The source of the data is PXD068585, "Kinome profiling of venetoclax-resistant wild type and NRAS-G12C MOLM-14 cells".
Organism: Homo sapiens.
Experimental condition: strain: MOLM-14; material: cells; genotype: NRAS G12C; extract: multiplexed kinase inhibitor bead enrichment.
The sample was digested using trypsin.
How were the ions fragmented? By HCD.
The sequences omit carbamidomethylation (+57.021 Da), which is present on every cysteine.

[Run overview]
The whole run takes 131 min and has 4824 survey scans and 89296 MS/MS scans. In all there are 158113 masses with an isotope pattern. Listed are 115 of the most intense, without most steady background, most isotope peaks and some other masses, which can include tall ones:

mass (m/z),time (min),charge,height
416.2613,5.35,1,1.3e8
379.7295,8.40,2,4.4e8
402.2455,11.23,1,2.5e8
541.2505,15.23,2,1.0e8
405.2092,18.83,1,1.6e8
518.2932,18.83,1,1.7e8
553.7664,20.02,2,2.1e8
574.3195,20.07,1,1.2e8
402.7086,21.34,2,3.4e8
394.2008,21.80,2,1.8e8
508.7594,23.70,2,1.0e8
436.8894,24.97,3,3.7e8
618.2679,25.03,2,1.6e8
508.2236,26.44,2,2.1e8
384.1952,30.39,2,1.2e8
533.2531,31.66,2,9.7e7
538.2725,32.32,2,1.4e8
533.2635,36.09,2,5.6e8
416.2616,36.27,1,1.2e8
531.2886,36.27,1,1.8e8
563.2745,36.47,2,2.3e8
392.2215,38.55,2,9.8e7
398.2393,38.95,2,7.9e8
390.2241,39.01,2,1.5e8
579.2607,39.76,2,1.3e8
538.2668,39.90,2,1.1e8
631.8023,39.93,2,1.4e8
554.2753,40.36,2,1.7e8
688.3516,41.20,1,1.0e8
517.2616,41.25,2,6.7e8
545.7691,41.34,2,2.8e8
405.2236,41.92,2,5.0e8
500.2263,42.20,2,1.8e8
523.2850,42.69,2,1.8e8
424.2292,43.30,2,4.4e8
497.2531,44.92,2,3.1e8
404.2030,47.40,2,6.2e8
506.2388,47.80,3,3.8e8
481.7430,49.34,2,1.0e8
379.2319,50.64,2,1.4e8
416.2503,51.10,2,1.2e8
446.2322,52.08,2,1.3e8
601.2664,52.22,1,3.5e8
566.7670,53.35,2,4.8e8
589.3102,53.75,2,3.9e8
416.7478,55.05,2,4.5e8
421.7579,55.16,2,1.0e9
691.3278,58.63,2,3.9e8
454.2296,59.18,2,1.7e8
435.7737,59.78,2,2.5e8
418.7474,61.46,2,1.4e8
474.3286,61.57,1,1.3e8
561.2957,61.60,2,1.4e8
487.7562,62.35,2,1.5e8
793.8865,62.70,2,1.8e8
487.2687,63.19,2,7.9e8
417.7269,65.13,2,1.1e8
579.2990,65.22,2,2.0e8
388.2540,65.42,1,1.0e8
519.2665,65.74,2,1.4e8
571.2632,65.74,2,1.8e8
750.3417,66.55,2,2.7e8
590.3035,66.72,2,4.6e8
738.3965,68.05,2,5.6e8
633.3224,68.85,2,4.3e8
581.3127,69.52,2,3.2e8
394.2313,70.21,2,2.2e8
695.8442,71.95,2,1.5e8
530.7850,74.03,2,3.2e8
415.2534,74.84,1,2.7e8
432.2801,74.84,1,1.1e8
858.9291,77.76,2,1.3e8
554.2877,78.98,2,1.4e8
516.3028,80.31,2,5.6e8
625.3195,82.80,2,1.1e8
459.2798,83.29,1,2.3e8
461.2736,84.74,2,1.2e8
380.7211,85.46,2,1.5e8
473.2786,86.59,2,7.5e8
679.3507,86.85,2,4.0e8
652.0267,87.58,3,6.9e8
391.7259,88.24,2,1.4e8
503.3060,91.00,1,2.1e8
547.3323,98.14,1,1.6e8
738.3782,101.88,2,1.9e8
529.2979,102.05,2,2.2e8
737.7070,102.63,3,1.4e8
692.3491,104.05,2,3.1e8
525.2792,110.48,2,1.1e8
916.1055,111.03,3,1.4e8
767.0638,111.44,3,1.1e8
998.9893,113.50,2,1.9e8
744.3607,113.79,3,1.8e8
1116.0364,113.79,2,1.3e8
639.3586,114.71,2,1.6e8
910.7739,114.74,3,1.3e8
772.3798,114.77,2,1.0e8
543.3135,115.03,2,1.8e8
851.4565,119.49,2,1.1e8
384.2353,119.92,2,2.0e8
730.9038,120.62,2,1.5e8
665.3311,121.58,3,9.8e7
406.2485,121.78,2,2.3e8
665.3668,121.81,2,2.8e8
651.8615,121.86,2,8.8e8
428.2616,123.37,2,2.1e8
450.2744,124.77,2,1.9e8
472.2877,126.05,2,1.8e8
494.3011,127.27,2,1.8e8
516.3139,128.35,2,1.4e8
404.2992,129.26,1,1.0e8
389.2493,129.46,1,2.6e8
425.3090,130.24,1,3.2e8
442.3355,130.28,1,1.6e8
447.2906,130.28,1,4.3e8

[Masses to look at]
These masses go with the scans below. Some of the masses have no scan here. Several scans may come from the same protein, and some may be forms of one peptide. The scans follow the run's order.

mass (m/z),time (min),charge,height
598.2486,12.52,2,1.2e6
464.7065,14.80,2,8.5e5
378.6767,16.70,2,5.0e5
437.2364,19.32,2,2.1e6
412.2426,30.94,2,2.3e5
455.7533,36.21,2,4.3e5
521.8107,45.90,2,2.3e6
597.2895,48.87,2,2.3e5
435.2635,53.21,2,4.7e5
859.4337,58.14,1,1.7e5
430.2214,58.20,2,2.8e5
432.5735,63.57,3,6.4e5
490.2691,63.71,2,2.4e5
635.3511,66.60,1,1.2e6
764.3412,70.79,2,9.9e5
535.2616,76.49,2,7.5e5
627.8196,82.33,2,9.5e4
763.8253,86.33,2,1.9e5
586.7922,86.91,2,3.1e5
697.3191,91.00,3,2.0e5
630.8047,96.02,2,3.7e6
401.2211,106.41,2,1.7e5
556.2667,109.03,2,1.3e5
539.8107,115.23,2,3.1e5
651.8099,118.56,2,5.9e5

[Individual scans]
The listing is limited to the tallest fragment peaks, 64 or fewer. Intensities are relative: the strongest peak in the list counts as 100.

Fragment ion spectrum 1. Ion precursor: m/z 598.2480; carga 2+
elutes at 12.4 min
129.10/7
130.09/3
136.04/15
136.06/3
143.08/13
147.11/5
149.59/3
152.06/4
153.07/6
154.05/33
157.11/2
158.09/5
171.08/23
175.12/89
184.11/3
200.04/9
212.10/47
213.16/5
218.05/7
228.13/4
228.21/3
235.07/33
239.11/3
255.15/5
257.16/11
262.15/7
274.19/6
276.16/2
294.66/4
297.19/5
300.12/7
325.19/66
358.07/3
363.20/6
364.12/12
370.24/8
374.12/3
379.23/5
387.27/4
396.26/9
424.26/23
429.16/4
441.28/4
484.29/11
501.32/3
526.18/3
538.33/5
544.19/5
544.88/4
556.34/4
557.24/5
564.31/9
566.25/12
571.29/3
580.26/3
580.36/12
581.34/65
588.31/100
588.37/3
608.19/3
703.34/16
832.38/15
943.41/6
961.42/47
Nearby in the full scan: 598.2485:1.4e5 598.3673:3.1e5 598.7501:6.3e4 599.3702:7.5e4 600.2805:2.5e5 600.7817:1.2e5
Top hit: SM[Oxidation]EEDPQTSR
Match confidence: 99%
Source protein: DNA-dependent protein kinase catalytic subunit (PRKDC, P78527)
Fragment ions: 175.12 is y1, 262.15 is y2, 363.20 is y3, 588.31 is y5, 294.66 is y5 2+, 703.34 is y6, 832.38 is y7, 961.42 is y8, 235.07 is b2, 364.12 is b3, 608.19 is b5, 157.11 is y1-H2O, 158.09 is y1-NH3, 571.29 is y5-NH3, 943.41 is y8-H2O, 171.08 is b2-CH4SO, 300.12 is b3-CH4SO, 429.16 is b4-CH4SO, 544.19 is b5-CH4SO, 566.25 is parent-CH4SO 2+, 374.12 is internal EED

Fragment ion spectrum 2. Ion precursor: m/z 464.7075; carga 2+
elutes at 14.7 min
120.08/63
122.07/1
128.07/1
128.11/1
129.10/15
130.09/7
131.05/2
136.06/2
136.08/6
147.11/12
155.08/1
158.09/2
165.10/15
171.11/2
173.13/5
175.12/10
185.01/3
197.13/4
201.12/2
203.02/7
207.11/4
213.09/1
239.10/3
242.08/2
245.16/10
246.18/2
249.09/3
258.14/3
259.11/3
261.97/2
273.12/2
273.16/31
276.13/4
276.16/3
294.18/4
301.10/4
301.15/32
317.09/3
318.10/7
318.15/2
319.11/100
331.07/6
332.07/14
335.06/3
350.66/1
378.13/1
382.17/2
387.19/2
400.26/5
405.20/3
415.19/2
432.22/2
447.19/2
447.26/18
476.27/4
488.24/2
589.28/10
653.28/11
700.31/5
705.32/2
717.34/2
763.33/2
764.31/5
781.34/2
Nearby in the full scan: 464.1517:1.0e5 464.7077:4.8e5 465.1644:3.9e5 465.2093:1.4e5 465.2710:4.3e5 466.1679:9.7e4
Top hit: FQTM[Oxidation]EEK
Match confidence: 99%
Source protein: Large ribosomal subunit protein uL3 (RPL3, P39023)
Fragment ions: 147.11 is y1, 276.16 is y2, 405.20 is y3, 653.28 is y5, 781.34 is y6, 276.13 is b2, 129.10 is y1-H2O, 130.09 is y1-NH3, 258.14 is y2-H2O, 387.19 is y3-H2O, 488.24 is y4-CH4SO, 589.28 is y5-CH4SO, 717.34 is y6-CH4SO, 763.33 is y6-H2O, 764.31 is y6-NH3, 382.17 is y6-H2O 2+, 259.11 is b2-NH3, 378.13 is internal TM[Oxidation]E, 120.08 is imm. F

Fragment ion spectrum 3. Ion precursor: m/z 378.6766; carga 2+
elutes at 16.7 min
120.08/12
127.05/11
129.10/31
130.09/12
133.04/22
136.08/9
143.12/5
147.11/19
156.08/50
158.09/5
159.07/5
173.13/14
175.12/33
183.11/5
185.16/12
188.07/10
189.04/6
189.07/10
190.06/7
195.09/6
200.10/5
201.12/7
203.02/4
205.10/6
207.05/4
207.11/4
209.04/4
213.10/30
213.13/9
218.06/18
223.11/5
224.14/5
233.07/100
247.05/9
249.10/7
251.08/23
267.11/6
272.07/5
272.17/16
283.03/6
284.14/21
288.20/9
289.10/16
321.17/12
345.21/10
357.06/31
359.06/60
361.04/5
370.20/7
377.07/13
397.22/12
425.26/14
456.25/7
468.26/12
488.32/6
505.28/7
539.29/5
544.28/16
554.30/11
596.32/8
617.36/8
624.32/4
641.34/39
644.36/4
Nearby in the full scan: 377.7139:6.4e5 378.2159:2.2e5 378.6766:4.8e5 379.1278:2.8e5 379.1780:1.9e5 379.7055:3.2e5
Top hit: CGAALAGH
Match confidence: 99%
Source protein: DNA-dependent protein kinase catalytic subunit (PRKDC, P78527)
Fragment ions: 156.08 is y1, 213.10 is y2, 284.14 is y3, 397.22 is y4, 468.26 is y5, 539.29 is y6, 596.32 is y7, 218.06 is b2, 289.10 is b3, 195.09 is y2-H2O, 133.04 is a1, 190.06 is a2, 200.10 is internal GAA

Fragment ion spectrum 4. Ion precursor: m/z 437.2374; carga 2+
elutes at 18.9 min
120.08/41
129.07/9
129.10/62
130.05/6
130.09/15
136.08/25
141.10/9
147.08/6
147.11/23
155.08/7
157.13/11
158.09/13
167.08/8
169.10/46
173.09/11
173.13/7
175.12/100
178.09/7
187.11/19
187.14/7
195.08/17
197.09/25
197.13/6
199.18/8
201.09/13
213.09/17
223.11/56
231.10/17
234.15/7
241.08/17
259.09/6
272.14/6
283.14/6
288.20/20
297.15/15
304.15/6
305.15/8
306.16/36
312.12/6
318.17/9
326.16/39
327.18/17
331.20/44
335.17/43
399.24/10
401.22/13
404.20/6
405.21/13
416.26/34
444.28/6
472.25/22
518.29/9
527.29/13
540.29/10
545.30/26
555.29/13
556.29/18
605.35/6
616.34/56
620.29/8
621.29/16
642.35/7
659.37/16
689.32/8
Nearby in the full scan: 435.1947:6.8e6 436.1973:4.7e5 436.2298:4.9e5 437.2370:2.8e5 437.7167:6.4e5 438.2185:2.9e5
Top hit: KELGDSPK
Match confidence: 40%
Runners-up: PDLMQLR via the M+1 peak, probability 10%; none of these, probability 50%
Source protein: Interferon-induced 35 kDa protein (IFI35, P80217), if the peptide is right
Fragment ions for the leading candidate: 147.11 is y1, 331.20 is y3, 616.34 is y6, 129.10 is y1-H2O, 130.09 is y1-NH3

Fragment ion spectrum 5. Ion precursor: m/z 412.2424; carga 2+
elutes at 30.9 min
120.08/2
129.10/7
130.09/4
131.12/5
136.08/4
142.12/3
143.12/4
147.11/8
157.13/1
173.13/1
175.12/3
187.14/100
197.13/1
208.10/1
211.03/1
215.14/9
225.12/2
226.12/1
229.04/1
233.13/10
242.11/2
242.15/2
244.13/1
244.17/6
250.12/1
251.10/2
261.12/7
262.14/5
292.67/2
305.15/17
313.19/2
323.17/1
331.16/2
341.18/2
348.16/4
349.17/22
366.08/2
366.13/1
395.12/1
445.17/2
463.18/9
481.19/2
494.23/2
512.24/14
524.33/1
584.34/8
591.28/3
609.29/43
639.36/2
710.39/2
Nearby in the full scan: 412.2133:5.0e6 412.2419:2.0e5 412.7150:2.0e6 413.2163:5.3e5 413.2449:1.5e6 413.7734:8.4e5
Top hit: IADIVHR
Match confidence: 90%
Source protein: FAST kinase domain-containing protein 1, mitochondrial (FASTKD1, Q53R41)
Fragment ions: 175.12 is y1, 524.33 is y4, 639.36 is y5, 710.39 is y6, 157.13 is a2

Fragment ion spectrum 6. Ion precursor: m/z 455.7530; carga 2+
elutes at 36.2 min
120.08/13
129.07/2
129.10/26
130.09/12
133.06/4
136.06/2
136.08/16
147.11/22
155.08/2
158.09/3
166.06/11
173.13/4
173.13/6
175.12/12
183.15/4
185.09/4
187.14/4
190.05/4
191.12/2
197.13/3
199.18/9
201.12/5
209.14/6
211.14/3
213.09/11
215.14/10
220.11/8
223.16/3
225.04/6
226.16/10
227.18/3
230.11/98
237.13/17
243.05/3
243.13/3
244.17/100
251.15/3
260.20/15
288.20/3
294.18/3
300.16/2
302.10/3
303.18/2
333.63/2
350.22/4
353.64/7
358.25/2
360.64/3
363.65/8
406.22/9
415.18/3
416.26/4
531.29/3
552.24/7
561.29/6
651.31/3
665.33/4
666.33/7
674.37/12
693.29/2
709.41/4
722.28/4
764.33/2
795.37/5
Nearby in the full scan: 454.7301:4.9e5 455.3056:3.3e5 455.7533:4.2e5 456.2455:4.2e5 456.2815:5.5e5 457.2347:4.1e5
Top hit: VHLGEDLK
Match confidence: 99%
Source protein: Mitochondrial ubiquitin ligase activator of NFKB 1 (MUL1, Q969V5)
Fragment ions: 147.11 is y1, 260.20 is y2, 561.29 is y5, 674.37 is y6, 406.22 is y7 2+, 237.13 is b2, 350.22 is b3, 651.31 is b6, 129.10 is y1-H2O, 130.09 is y1-NH3, 209.14 is a2

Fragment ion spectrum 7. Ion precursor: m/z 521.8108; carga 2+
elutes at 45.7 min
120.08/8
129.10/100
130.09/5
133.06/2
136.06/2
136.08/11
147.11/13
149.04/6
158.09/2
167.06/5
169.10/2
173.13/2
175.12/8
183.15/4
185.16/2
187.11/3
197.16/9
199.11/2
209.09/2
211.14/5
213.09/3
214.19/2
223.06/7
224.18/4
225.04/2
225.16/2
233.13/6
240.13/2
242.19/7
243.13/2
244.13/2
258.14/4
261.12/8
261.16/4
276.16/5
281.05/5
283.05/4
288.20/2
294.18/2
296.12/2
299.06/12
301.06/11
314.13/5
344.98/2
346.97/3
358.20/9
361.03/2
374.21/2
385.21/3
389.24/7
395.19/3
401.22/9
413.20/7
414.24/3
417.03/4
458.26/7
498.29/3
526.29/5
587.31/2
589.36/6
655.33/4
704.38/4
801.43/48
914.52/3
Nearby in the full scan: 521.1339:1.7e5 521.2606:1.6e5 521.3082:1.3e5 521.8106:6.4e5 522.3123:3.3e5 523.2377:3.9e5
Top hit: KIPDTVLEK
Match confidence: 99%
Source protein: DNA-dependent protein kinase catalytic subunit (PRKDC, P78527)
Fragment ions: 147.11 is y1, 276.16 is y2, 389.24 is y3, 589.36 is y5, 704.38 is y6, 801.43 is y7, 401.22 is y7 2+, 914.52 is y8, 242.19 is b2, 129.10 is y1-H2O, 130.09 is y1-NH3, 258.14 is y2-H2O, 224.18 is b2-H2O, 225.16 is b2-NH3, 214.19 is a2, 296.12 is internal PDT-H2O, 314.13 is internal PDT, 413.20 is internal PDTV, 526.29 is internal PDTVL, 655.33 is internal PDTVLE

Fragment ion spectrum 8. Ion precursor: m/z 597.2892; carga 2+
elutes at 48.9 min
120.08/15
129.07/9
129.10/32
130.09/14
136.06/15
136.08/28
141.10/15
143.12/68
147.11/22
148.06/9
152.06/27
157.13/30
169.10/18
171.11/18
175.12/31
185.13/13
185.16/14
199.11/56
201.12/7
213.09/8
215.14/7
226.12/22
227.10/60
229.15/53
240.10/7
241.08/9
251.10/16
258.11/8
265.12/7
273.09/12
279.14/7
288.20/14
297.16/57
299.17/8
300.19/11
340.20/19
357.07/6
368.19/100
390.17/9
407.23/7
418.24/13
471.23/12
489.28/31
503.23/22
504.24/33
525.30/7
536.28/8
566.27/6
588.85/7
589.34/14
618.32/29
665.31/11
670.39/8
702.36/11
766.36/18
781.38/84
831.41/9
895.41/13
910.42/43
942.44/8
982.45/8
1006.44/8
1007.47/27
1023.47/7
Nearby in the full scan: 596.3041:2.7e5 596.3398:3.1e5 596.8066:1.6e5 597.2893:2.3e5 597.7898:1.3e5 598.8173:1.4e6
Top hit: GIQETEEM[Oxidation]LK
Match confidence: 99%
Source protein: Mitochondrial ubiquitin ligase activator of NFKB 1 (MUL1, Q969V5)
Fragment ions: 147.11 is y1, 407.23 is y3, 536.28 is y4, 665.31 is y5, 766.36 is y6, 895.41 is y7, 1023.47 is y8, 171.11 is b2, 299.17 is b3, 129.10 is y1-H2O, 130.09 is y1-NH3, 702.36 is y6-CH4SO, 831.41 is y7-CH4SO, 1006.44 is y8-NH3, 503.23 is y8-H2O 2+, 143.12 is a2
Probably co-isolated: LAPEYEAAATR, 2+, precursor 596.30. Ions: 175.12 is y1, 185.13 is b2, 418.24 is y4, 489.28 is y5, 618.32 is y6, 781.38 is y7, 910.42 is y8, 1007.47 is y9

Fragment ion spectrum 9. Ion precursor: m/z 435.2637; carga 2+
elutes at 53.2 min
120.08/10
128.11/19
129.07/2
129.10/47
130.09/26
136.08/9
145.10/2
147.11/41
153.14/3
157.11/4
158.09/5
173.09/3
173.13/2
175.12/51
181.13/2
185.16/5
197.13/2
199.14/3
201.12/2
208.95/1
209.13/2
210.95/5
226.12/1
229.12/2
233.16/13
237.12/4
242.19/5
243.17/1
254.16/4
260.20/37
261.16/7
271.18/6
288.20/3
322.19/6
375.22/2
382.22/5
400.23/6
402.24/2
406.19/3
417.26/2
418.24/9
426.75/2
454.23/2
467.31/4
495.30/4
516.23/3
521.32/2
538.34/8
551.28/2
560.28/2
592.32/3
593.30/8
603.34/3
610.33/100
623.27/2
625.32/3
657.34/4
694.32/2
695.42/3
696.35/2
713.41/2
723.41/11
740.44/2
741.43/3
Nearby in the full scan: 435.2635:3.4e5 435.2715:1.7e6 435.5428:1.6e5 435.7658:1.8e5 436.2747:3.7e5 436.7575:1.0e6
Top hit: RPQIDLK
Match confidence: 99%
Source protein: DNA-dependent protein kinase catalytic subunit (PRKDC, P78527) (or a close relative)
Fragment ions: 147.11 is y1, 260.20 is y2, 375.22 is y3, 713.41 is y6, 254.16 is b2, 382.22 is b3, 495.30 is b4, 610.33 is b5, 723.41 is b6, 129.10 is y1-H2O, 130.09 is y1-NH3, 242.19 is y2-H2O, 243.17 is y2-NH3, 592.32 is b5-H2O, 593.30 is b5-NH3, 467.31 is a4, 695.42 is a6, 426.75 is parent-NH3 2+, 201.12 is internal ID-CO, 226.12 is internal PQ, 229.12 is internal ID, 454.23 is internal PQID

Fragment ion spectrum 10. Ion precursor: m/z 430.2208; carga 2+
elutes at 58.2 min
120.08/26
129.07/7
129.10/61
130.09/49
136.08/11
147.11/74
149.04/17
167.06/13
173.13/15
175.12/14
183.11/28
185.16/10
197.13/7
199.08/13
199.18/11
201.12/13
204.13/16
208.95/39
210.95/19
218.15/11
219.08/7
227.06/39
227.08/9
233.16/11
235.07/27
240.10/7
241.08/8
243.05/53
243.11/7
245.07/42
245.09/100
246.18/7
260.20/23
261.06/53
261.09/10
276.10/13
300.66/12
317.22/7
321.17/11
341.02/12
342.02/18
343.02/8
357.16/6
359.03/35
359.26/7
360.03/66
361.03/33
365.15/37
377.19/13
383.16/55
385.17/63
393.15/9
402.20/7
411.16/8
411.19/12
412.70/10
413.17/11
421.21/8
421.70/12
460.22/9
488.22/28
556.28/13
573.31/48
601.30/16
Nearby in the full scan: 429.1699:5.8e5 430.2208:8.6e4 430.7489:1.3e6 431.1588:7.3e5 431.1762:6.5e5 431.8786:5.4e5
Top hit: [Gln->pyro-Glu]-QVSNMVAK
Match confidence: 90%
Source protein: DNA-dependent protein kinase catalytic subunit (PRKDC, P78527)
Fragment ions: 147.11 is y1, 218.15 is y2, 317.22 is y3, 129.10 is y1-H2O, 130.09 is y1-NH3, 201.12 is y2-NH3, 183.11 is a2, 421.21 is parent-H2O 2+, 421.70 is parent-NH3 2+

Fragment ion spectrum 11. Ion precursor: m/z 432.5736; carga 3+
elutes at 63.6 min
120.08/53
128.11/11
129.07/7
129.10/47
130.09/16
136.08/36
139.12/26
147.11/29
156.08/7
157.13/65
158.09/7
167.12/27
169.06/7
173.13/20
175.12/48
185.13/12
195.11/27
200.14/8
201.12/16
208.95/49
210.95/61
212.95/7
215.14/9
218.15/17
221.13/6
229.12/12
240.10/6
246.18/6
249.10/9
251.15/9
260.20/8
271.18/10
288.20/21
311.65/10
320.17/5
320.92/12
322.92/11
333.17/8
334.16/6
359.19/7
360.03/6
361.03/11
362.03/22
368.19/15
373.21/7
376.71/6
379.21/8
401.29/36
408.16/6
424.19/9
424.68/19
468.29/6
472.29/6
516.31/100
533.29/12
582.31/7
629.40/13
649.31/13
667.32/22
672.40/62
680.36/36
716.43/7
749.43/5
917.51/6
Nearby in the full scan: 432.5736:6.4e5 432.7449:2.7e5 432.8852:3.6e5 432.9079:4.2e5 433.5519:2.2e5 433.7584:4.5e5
Top hit: LQHSNSLDLLR
Match confidence: 99%
Source protein: FAST kinase domain-containing protein 1, mitochondrial (FASTKD1, Q53R41)
Fragment ions: 175.12 is y1, 288.20 is y2, 401.29 is y3, 516.31 is y4, 629.40 is y5, 716.43 is y6, 917.51 is y8, 379.21 is b3, 667.32 is b6, 334.16 is b6 2+, 158.09 is y1-NH3, 271.18 is y2-NH3, 649.31 is b6-H2O

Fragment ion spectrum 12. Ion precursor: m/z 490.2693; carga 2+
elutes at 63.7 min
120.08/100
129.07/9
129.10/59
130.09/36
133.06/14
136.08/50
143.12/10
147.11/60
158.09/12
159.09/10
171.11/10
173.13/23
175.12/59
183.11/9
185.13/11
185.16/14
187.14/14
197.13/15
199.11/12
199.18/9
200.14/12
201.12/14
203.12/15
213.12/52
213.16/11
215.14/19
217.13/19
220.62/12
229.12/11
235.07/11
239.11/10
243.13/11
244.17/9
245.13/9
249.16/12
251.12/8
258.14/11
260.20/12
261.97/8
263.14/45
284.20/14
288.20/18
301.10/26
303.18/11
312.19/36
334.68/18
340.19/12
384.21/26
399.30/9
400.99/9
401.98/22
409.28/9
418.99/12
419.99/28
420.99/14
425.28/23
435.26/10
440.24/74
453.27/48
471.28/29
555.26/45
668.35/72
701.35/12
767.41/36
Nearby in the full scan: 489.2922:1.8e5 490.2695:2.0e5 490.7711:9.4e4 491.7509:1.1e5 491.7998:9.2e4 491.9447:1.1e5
Top hit: [Acetyl]-GLVLDHGAR
Match confidence: 85%
Runners-up: none of these, probability 15%
Source protein: T-complex protein 1 subunit zeta (CCT6A, P40227) (or a close relative)
Fragment ions: 175.12 is y1, 303.18 is y3, 440.24 is y4, 220.62 is y4 2+, 555.26 is y5, 668.35 is y6, 334.68 is y6 2+, 767.41 is y7, 384.21 is y7 2+, 213.12 is b2, 312.19 is b3, 425.28 is b4, 158.09 is y1-NH3, 185.13 is a2, 284.20 is a3

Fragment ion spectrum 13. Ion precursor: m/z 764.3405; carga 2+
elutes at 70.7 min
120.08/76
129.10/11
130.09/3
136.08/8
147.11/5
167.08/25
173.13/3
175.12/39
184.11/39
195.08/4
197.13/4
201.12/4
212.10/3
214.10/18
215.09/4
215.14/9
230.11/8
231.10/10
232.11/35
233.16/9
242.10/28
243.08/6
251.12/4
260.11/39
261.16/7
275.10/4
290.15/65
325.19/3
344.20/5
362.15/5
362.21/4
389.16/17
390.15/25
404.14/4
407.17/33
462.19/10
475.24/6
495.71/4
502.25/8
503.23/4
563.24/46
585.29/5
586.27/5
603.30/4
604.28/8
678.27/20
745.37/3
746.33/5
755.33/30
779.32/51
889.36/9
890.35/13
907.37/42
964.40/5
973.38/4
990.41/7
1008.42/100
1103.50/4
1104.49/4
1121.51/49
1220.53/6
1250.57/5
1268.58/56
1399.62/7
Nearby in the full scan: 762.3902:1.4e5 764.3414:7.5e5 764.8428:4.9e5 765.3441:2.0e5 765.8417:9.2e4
Top hit: QMFLTQTDTGDDR
Match confidence: 99%
Source protein: DNA-dependent protein kinase catalytic subunit (PRKDC, P78527)
Fragment ions: 175.12 is y1, 290.15 is y2, 462.19 is y4, 563.24 is y5, 678.27 is y6, 779.32 is y7, 907.37 is y8, 1008.42 is y9, 1121.51 is y10, 1268.58 is y11, 1399.62 is y12, 260.11 is b2, 407.17 is b3, 889.36 is y8-H2O, 890.35 is y8-NH3, 990.41 is y9-H2O, 495.71 is y9-H2O 2+, 1103.50 is y10-H2O, 1250.57 is y11-H2O, 242.10 is b2-H2O, 243.08 is b2-NH3, 389.16 is b3-H2O, 390.15 is b3-NH3, 502.25 is b4-H2O, 503.23 is b4-NH3, 603.30 is b5-H2O, 604.28 is b5-NH3, 1220.53 is b11-H2O, 232.11 is a2, 755.33 is parent-H2O 2+, 197.13 is internal LT-H2O, 212.10 is internal TQ-H2O, 215.14 is internal LT, 230.11 is internal TQ, 233.16 is internal FL-CO, 261.16 is internal FL, 344.20 is internal FLT-H2O, 362.21 is internal FLT, 120.08 is imm. F, 1104.49 is y10-H2O iso1

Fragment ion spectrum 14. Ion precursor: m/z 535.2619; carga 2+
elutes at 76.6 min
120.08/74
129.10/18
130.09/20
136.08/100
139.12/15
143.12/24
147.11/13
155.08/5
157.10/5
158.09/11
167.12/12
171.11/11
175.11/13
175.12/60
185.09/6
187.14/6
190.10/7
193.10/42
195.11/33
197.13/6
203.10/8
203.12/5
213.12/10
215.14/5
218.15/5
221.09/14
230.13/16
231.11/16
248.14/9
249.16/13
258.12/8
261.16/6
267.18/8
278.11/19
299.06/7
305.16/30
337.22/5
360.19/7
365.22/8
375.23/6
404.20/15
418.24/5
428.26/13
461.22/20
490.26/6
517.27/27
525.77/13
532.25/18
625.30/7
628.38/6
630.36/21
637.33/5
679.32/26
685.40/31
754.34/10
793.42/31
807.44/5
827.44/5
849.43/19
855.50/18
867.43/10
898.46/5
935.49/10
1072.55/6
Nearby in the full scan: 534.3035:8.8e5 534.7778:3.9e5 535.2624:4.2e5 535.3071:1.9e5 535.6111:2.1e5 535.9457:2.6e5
Top hit: GYGLFAGPCK
Match confidence: 99%
Source protein: DNA-dependent protein kinase catalytic subunit (PRKDC, P78527)
Fragment ions: 147.11 is y1, 404.20 is y3, 461.22 is y4, 532.25 is y5, 679.32 is y6, 849.43 is y8, 221.09 is b2, 278.11 is b3, 129.10 is y1-H2O, 130.09 is y1-NH3, 193.10 is a2, 120.08 is imm. F, 136.08 is imm. Y

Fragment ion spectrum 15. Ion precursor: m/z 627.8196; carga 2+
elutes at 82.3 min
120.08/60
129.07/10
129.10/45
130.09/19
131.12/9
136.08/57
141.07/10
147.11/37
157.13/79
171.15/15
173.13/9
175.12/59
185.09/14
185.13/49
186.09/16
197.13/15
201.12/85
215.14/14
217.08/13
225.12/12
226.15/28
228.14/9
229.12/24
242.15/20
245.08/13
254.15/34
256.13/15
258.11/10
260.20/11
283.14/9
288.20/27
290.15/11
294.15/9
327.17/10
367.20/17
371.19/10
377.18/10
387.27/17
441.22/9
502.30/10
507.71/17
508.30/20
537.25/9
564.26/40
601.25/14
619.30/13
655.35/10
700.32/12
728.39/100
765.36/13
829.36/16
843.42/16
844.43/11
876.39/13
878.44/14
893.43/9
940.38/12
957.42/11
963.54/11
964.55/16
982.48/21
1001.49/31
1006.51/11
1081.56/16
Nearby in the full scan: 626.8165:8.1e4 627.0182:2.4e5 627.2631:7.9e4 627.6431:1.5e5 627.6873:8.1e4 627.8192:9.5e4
Top hit: [Delta:H(2)C(2)]-LNGTDPEDVIR
Match confidence: 85%
Runners-up: none of these, probability 15%
Source protein: Myosin regulatory light chain 12A (MYL12A, P19105) (or a close relative)
Fragment ions: 175.12 is y1, 288.20 is y2, 387.27 is y3, 502.30 is y4, 728.39 is y6, 843.42 is y7, 1001.49 is y9, 254.15 is b2, 294.15 is b3-NH3, 226.15 is a2

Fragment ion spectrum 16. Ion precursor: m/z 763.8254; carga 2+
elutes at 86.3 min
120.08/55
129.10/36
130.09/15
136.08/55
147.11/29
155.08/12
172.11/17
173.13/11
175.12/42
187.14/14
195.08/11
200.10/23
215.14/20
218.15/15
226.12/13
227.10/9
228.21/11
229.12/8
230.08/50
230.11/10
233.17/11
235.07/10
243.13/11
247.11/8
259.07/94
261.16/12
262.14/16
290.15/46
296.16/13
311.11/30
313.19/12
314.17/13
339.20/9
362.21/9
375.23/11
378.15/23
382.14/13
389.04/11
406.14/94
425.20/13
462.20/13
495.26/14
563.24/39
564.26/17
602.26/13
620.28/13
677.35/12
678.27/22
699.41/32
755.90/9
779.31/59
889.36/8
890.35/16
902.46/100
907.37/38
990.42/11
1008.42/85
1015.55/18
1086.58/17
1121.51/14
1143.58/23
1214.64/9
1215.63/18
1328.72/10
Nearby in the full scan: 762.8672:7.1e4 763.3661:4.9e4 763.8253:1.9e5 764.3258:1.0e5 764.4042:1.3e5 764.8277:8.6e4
Compared with scan 13, this peptide measures about 1.03 Da lighter. Shared peaks include scan 13's y2, y4, y5, y6, y7, y8, y9 and y10. Moved by the same mass: that scan's b2 to 259.07, b3 to 406.14.
Top hit: [Gln->pyro-Glu]-QM[Oxidation]FLTQTDTGDDR
Match confidence: 99%
Source protein: DNA-dependent protein kinase catalytic subunit (PRKDC, P78527)
Fragment ions: 175.12 is y1, 290.15 is y2, 462.20 is y4, 563.24 is y5, 678.27 is y6, 779.31 is y7, 907.37 is y8, 1008.42 is y9, 1121.51 is y10, 259.07 is b2, 406.14 is b3, 620.28 is b5, 889.36 is y8-H2O, 890.35 is y8-NH3, 990.42 is y9-H2O, 195.08 is b2-CH4SO, 602.26 is b5-H2O, 378.15 is a3, 187.14 is internal LT-CO, 215.14 is internal LT, 230.11 is internal TQ, 233.17 is internal FL-CO, 261.16 is internal FL, 362.21 is internal FLT, 120.08 is imm. F

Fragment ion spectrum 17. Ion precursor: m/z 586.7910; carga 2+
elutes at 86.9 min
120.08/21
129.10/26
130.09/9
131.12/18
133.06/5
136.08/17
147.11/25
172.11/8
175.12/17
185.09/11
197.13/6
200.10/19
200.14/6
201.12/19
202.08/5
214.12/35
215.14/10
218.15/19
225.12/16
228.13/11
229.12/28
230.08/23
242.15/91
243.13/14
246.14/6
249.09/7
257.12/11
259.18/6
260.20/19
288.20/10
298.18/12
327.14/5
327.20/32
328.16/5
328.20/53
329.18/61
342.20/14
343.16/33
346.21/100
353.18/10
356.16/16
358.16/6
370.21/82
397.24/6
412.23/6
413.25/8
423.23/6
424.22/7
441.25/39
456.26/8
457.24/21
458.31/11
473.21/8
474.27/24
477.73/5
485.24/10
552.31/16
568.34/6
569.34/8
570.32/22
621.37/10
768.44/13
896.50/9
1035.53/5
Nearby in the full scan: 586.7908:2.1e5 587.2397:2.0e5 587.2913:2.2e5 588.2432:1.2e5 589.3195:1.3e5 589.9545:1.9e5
Top hit: M[Oxidation]EQFYGIIR
Match confidence: 90%
Source protein: DNA-dependent protein kinase catalytic subunit (PRKDC, P78527)
Fragment ions: 175.12 is y1, 288.20 is y2, 458.31 is y4, 621.37 is y5, 768.44 is y6, 896.50 is y7, 249.09 is a2, 120.08 is imm. F, 136.08 is imm. Y

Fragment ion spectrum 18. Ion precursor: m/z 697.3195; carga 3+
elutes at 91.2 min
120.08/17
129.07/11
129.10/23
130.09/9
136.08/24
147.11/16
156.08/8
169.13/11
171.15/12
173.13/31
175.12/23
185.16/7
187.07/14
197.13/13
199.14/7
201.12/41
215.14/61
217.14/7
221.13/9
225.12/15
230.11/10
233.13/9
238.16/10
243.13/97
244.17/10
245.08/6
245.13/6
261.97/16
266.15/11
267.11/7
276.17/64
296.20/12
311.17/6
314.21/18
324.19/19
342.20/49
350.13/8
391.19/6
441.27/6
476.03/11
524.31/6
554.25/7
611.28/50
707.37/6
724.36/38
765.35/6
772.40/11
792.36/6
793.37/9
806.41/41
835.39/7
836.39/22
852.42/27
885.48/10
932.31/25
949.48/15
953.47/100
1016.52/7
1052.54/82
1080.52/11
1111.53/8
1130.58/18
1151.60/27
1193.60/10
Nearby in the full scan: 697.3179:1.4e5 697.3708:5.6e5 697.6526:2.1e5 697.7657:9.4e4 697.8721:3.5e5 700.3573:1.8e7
Top hit: GAEDDLNTVAAGTM[Oxidation]TGM[Oxidation]LYK
Match confidence: 60%
Runners-up: none of these, probability 40%
Source protein: Mitochondrial import inner membrane translocase subunit Tim23B (TIMM23B, Q5SRD1) (or a close relative), if the peptide is right
Fragment ions: 147.11 is y1, 129.07 is b2, 129.10 is y1-H2O, 130.09 is y1-NH3, 230.11 is a3, 136.08 is imm. Y
Probably co-isolated: ELVVTQLGYDTR, 2+, precursor 697.37. Ions: 175.12 is y1, 243.13 is b2, 276.17 is y2, 342.20 is b3, 391.19 is y3, 441.27 is b4, 554.25 is y4, 611.28 is y5, 724.36 is y6, 852.42 is y7, 953.47 is y8, 1052.54 is y9, 1151.60 is y10

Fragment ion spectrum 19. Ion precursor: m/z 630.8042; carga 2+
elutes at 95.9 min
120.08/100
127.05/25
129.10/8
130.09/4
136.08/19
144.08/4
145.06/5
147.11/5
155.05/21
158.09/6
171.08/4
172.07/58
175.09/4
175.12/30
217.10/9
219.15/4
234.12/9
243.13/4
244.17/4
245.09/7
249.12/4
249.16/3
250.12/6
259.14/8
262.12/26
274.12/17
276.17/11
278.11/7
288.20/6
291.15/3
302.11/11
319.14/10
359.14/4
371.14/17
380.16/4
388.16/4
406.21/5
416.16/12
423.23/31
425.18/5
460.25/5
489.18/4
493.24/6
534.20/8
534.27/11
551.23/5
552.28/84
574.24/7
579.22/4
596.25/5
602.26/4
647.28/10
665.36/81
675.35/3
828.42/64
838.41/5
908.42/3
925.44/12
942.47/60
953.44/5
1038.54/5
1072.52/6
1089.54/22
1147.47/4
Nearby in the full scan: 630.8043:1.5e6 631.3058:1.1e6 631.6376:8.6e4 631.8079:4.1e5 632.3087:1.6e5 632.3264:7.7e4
Top hit: GNFNYIEFTR
Match confidence: 99%
Source protein: Myosin regulatory light chain 12A (MYL12A, P19105) (or a close relative)
Fragment ions: 175.12 is y1, 276.17 is y2, 423.23 is y3, 552.28 is y4, 665.36 is y5, 828.42 is y6, 942.47 is y7, 1089.54 is y8, 172.07 is b2, 319.14 is b3, 596.25 is b5, 158.09 is y1-NH3, 259.14 is y2-NH3, 406.21 is y3-NH3, 534.27 is y4-H2O, 925.44 is y7-NH3, 1072.52 is y8-NH3, 155.05 is b2-NH3, 302.11 is b3-NH3, 416.16 is b4-NH3, 579.22 is b5-NH3, 144.08 is a2, 291.15 is a3, 234.12 is internal NF-CO, 243.13 is internal IE, 249.12 is internal FT, 250.12 is internal NY-CO, 262.12 is internal NF, 278.11 is internal NY, 425.18 is internal FNY, 120.08 is imm. F, 136.08 is imm. Y

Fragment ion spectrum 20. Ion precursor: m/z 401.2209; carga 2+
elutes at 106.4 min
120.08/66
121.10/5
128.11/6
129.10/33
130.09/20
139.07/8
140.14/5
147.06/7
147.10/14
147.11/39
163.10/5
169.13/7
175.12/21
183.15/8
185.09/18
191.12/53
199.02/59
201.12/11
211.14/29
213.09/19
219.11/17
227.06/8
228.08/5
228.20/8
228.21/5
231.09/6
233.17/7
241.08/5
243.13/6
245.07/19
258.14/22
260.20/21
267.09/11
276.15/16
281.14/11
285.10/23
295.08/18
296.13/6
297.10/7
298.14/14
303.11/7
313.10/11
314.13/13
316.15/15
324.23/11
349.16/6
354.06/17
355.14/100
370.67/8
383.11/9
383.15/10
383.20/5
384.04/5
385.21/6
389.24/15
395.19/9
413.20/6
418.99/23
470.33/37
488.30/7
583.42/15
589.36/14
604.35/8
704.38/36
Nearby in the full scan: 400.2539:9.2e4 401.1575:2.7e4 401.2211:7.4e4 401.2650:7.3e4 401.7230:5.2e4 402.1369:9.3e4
Against scan 7, the neutral mass is about 241.18 Da lighter. The peaks in common include scan 7's y1, y2, y3, y5 and y6.
Top hit: PDTVLEK
Match confidence: 99%
Source protein: DNA-dependent protein kinase catalytic subunit (PRKDC, P78527)
Fragment ions: 147.11 is y1, 276.15 is y2, 389.24 is y3, 488.30 is y4, 589.36 is y5, 704.38 is y6, 213.09 is b2, 314.13 is b3, 413.20 is b4, 129.10 is y1-H2O, 130.09 is y1-NH3, 258.14 is y2-H2O, 296.13 is b3-H2O, 395.19 is b4-H2O, 185.09 is a2, 385.21 is a4, 298.14 is internal DTV-H2O, 316.15 is internal DTV

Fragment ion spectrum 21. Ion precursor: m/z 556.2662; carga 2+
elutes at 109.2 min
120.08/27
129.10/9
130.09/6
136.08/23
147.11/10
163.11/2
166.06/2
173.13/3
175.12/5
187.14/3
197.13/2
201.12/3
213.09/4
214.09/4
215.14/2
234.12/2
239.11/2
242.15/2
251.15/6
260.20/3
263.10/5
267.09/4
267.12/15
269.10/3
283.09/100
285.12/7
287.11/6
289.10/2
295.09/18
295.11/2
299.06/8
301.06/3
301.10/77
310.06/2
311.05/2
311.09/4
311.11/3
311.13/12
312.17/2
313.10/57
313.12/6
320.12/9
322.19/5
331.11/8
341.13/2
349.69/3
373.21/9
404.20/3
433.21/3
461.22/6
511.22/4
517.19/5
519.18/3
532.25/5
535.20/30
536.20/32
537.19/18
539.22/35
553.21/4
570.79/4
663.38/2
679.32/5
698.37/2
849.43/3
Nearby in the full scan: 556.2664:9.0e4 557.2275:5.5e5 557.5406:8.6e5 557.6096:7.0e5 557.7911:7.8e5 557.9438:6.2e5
Against scan 14, the neutral mass is about 42.01 Da heavier. Recurring here: scan 14's y1, y3, y4, y5, y6 and y8. Moved by the same mass: that scan's b2 to 263.10, b3 to 320.12.
Top hit: [Acetyl]-GYGLFAGPCK
Match confidence: 75%
Runners-up: none of these, probability 25%
Source protein: DNA-dependent protein kinase catalytic subunit (PRKDC, P78527), if the peptide is right
Fragment ions: 147.11 is y1, 404.20 is y3, 461.22 is y4, 532.25 is y5, 679.32 is y6, 849.43 is y8, 263.10 is b2, 320.12 is b3, 433.21 is b4, 129.10 is y1-H2O, 130.09 is y1-NH3, 120.08 is imm. F, 136.08 is imm. Y

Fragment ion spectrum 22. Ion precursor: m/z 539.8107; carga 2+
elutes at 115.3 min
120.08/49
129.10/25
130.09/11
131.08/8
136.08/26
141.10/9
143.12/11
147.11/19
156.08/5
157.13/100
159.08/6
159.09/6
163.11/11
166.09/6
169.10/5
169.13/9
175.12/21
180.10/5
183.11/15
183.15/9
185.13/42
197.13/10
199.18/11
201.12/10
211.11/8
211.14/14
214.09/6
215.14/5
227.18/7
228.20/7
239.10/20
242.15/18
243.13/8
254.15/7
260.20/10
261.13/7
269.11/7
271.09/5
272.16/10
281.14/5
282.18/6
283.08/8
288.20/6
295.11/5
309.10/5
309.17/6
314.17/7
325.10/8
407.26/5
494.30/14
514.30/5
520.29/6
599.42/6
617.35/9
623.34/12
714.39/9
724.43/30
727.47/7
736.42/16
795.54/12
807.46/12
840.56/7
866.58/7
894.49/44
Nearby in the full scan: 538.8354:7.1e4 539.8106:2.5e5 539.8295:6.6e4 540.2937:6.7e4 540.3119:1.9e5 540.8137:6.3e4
Top hit: ALSALESFLK
Match confidence: 99%
Source protein: DNA-dependent protein kinase catalytic subunit (PRKDC, P78527)
Fragment ions: 147.11 is y1, 260.20 is y2, 407.26 is y3, 494.30 is y4, 623.34 is y5, 736.42 is y6, 807.46 is y7, 894.49 is y8, 185.13 is b2, 272.16 is b3, 129.10 is y1-H2O, 130.09 is y1-NH3, 254.15 is b3-H2O, 157.13 is a2, 131.08 is internal SA-CO, 159.08 is internal SA, 183.11 is internal LS-H2O, 201.12 is internal LS, 215.14 is internal LE-CO, 243.13 is internal LE, 314.17 is internal ALE, 120.08 is imm. F

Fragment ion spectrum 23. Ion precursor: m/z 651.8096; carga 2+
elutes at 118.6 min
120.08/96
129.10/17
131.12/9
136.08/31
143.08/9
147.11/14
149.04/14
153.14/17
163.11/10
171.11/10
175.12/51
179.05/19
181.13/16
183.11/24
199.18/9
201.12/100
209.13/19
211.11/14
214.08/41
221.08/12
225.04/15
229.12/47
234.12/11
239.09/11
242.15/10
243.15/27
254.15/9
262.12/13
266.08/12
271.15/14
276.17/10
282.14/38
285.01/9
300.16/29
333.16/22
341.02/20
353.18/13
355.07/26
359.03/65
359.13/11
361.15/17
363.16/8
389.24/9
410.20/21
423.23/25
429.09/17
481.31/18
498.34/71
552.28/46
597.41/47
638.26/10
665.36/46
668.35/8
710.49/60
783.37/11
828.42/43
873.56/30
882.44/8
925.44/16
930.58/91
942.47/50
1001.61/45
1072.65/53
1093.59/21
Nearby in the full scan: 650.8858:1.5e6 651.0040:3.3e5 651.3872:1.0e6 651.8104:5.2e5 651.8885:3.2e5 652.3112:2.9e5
Against scan 19, the neutral mass is about 42.01 Da heavier. Recurring here: that scan's y1, y2, y3, y4, y5, y6 and y7. Shifted by that mass: scan 19's b2 to 214.08, b3 to 361.15, b5 to 638.26.
Top hit: [Acetyl]-GNFNYIEFTR
Match confidence: 85%
Runners-up: none of these, probability 15%
Source protein: Myosin regulatory light chain 12A (MYL12A, P19105) (or a close relative)
Fragment ions: 175.12 is y1, 276.17 is y2, 423.23 is y3, 552.28 is y4, 665.36 is y5, 828.42 is y6, 942.47 is y7, 214.08 is b2, 361.15 is b3, 638.26 is b5, 925.44 is y7-NH3, 333.16 is a3, 120.08 is imm. F, 136.08 is imm. Y

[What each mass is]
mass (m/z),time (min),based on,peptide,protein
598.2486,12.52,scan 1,SM[Oxidation]EEDPQTSR,PRKDC
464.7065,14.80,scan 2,FQTM[Oxidation]EEK,RPL3
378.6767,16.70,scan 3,CGAALAGH,PRKDC
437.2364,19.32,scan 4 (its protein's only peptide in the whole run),KELGDSPK (only a guess),"IFI35, if the peptide is right (rests on one peptide)"
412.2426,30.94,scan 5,IADIVHR,FASTKD1
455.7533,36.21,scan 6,VHLGEDLK,MUL1
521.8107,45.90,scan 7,KIPDTVLEK,PRKDC
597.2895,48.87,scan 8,GIQETEEM[Oxidation]LK,MUL1
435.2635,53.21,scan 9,RPQIDLK,PRKDC (or a close relative)
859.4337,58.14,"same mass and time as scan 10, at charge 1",[Gln->pyro-Glu]-QVSNMVAK,PRKDC
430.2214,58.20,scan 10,[Gln->pyro-Glu]-QVSNMVAK,PRKDC
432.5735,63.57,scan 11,LQHSNSLDLLR,FASTKD1
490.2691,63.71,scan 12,[Acetyl]-GLVLDHGAR,CCT6A (or a close relative)
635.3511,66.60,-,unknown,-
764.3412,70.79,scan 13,QMFLTQTDTGDDR,PRKDC
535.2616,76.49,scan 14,GYGLFAGPCK,PRKDC
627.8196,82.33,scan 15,[Delta:H(2)C(2)]-LNGTDPEDVIR,MYL12A (or a close relative)
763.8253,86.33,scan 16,[Gln->pyro-Glu]-QM[Oxidation]FLTQTDTGDDR,PRKDC
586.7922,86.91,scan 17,M[Oxidation]EQFYGIIR,PRKDC
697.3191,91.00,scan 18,GAEDDLNTVAAGTM[Oxidation]TGM[Oxidation]LYK (uncertain),"TIMM23B (or a close relative), if the peptide is right"
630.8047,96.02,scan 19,GNFNYIEFTR,MYL12A (or a close relative)
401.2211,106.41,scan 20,PDTVLEK,PRKDC
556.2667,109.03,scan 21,[Acetyl]-GYGLFAGPCK (uncertain),"PRKDC, if the peptide is right"
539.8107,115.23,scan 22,ALSALESFLK,PRKDC
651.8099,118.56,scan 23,[Acetyl]-GNFNYIEFTR,MYL12A (or a close relative)

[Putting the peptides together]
- Scans 1, 3, 7, 9, 10, 13, 14, 16, 17, 20 and 22: 10 peptides of DNA-dependent protein kinase catalytic subunit (PRKDC, P78527). These scans cover residues 25-32, 165-173, 237-246, 257-263, 312-329, 342-350, 365-374 and 394-406 of its 4128 residues. 1 of the peptides could also come from a close relative. Scan 21 may belong here too.
- Scans 5 and 11: 2 peptides of FAST kinase domain-containing protein 1, mitochondrial (FASTKD1, Q53R41). These scans cover residues 176-182 and 491-501 of its 847 residues.
- Scans 6 and 8: 2 peptides of Mitochondrial ubiquitin ligase activator of NFKB 1 (MUL1, Q969V5). These scans cover residues 45-52 and 181-190 of its 352 residues.
- Scans 15, 19 and 23: 2 peptides of Myosin regulatory light chain 12A (MYL12A, P19105). These scans cover residues 93-103 and 151-160 of its 171 residues. Each could also come from a close relative.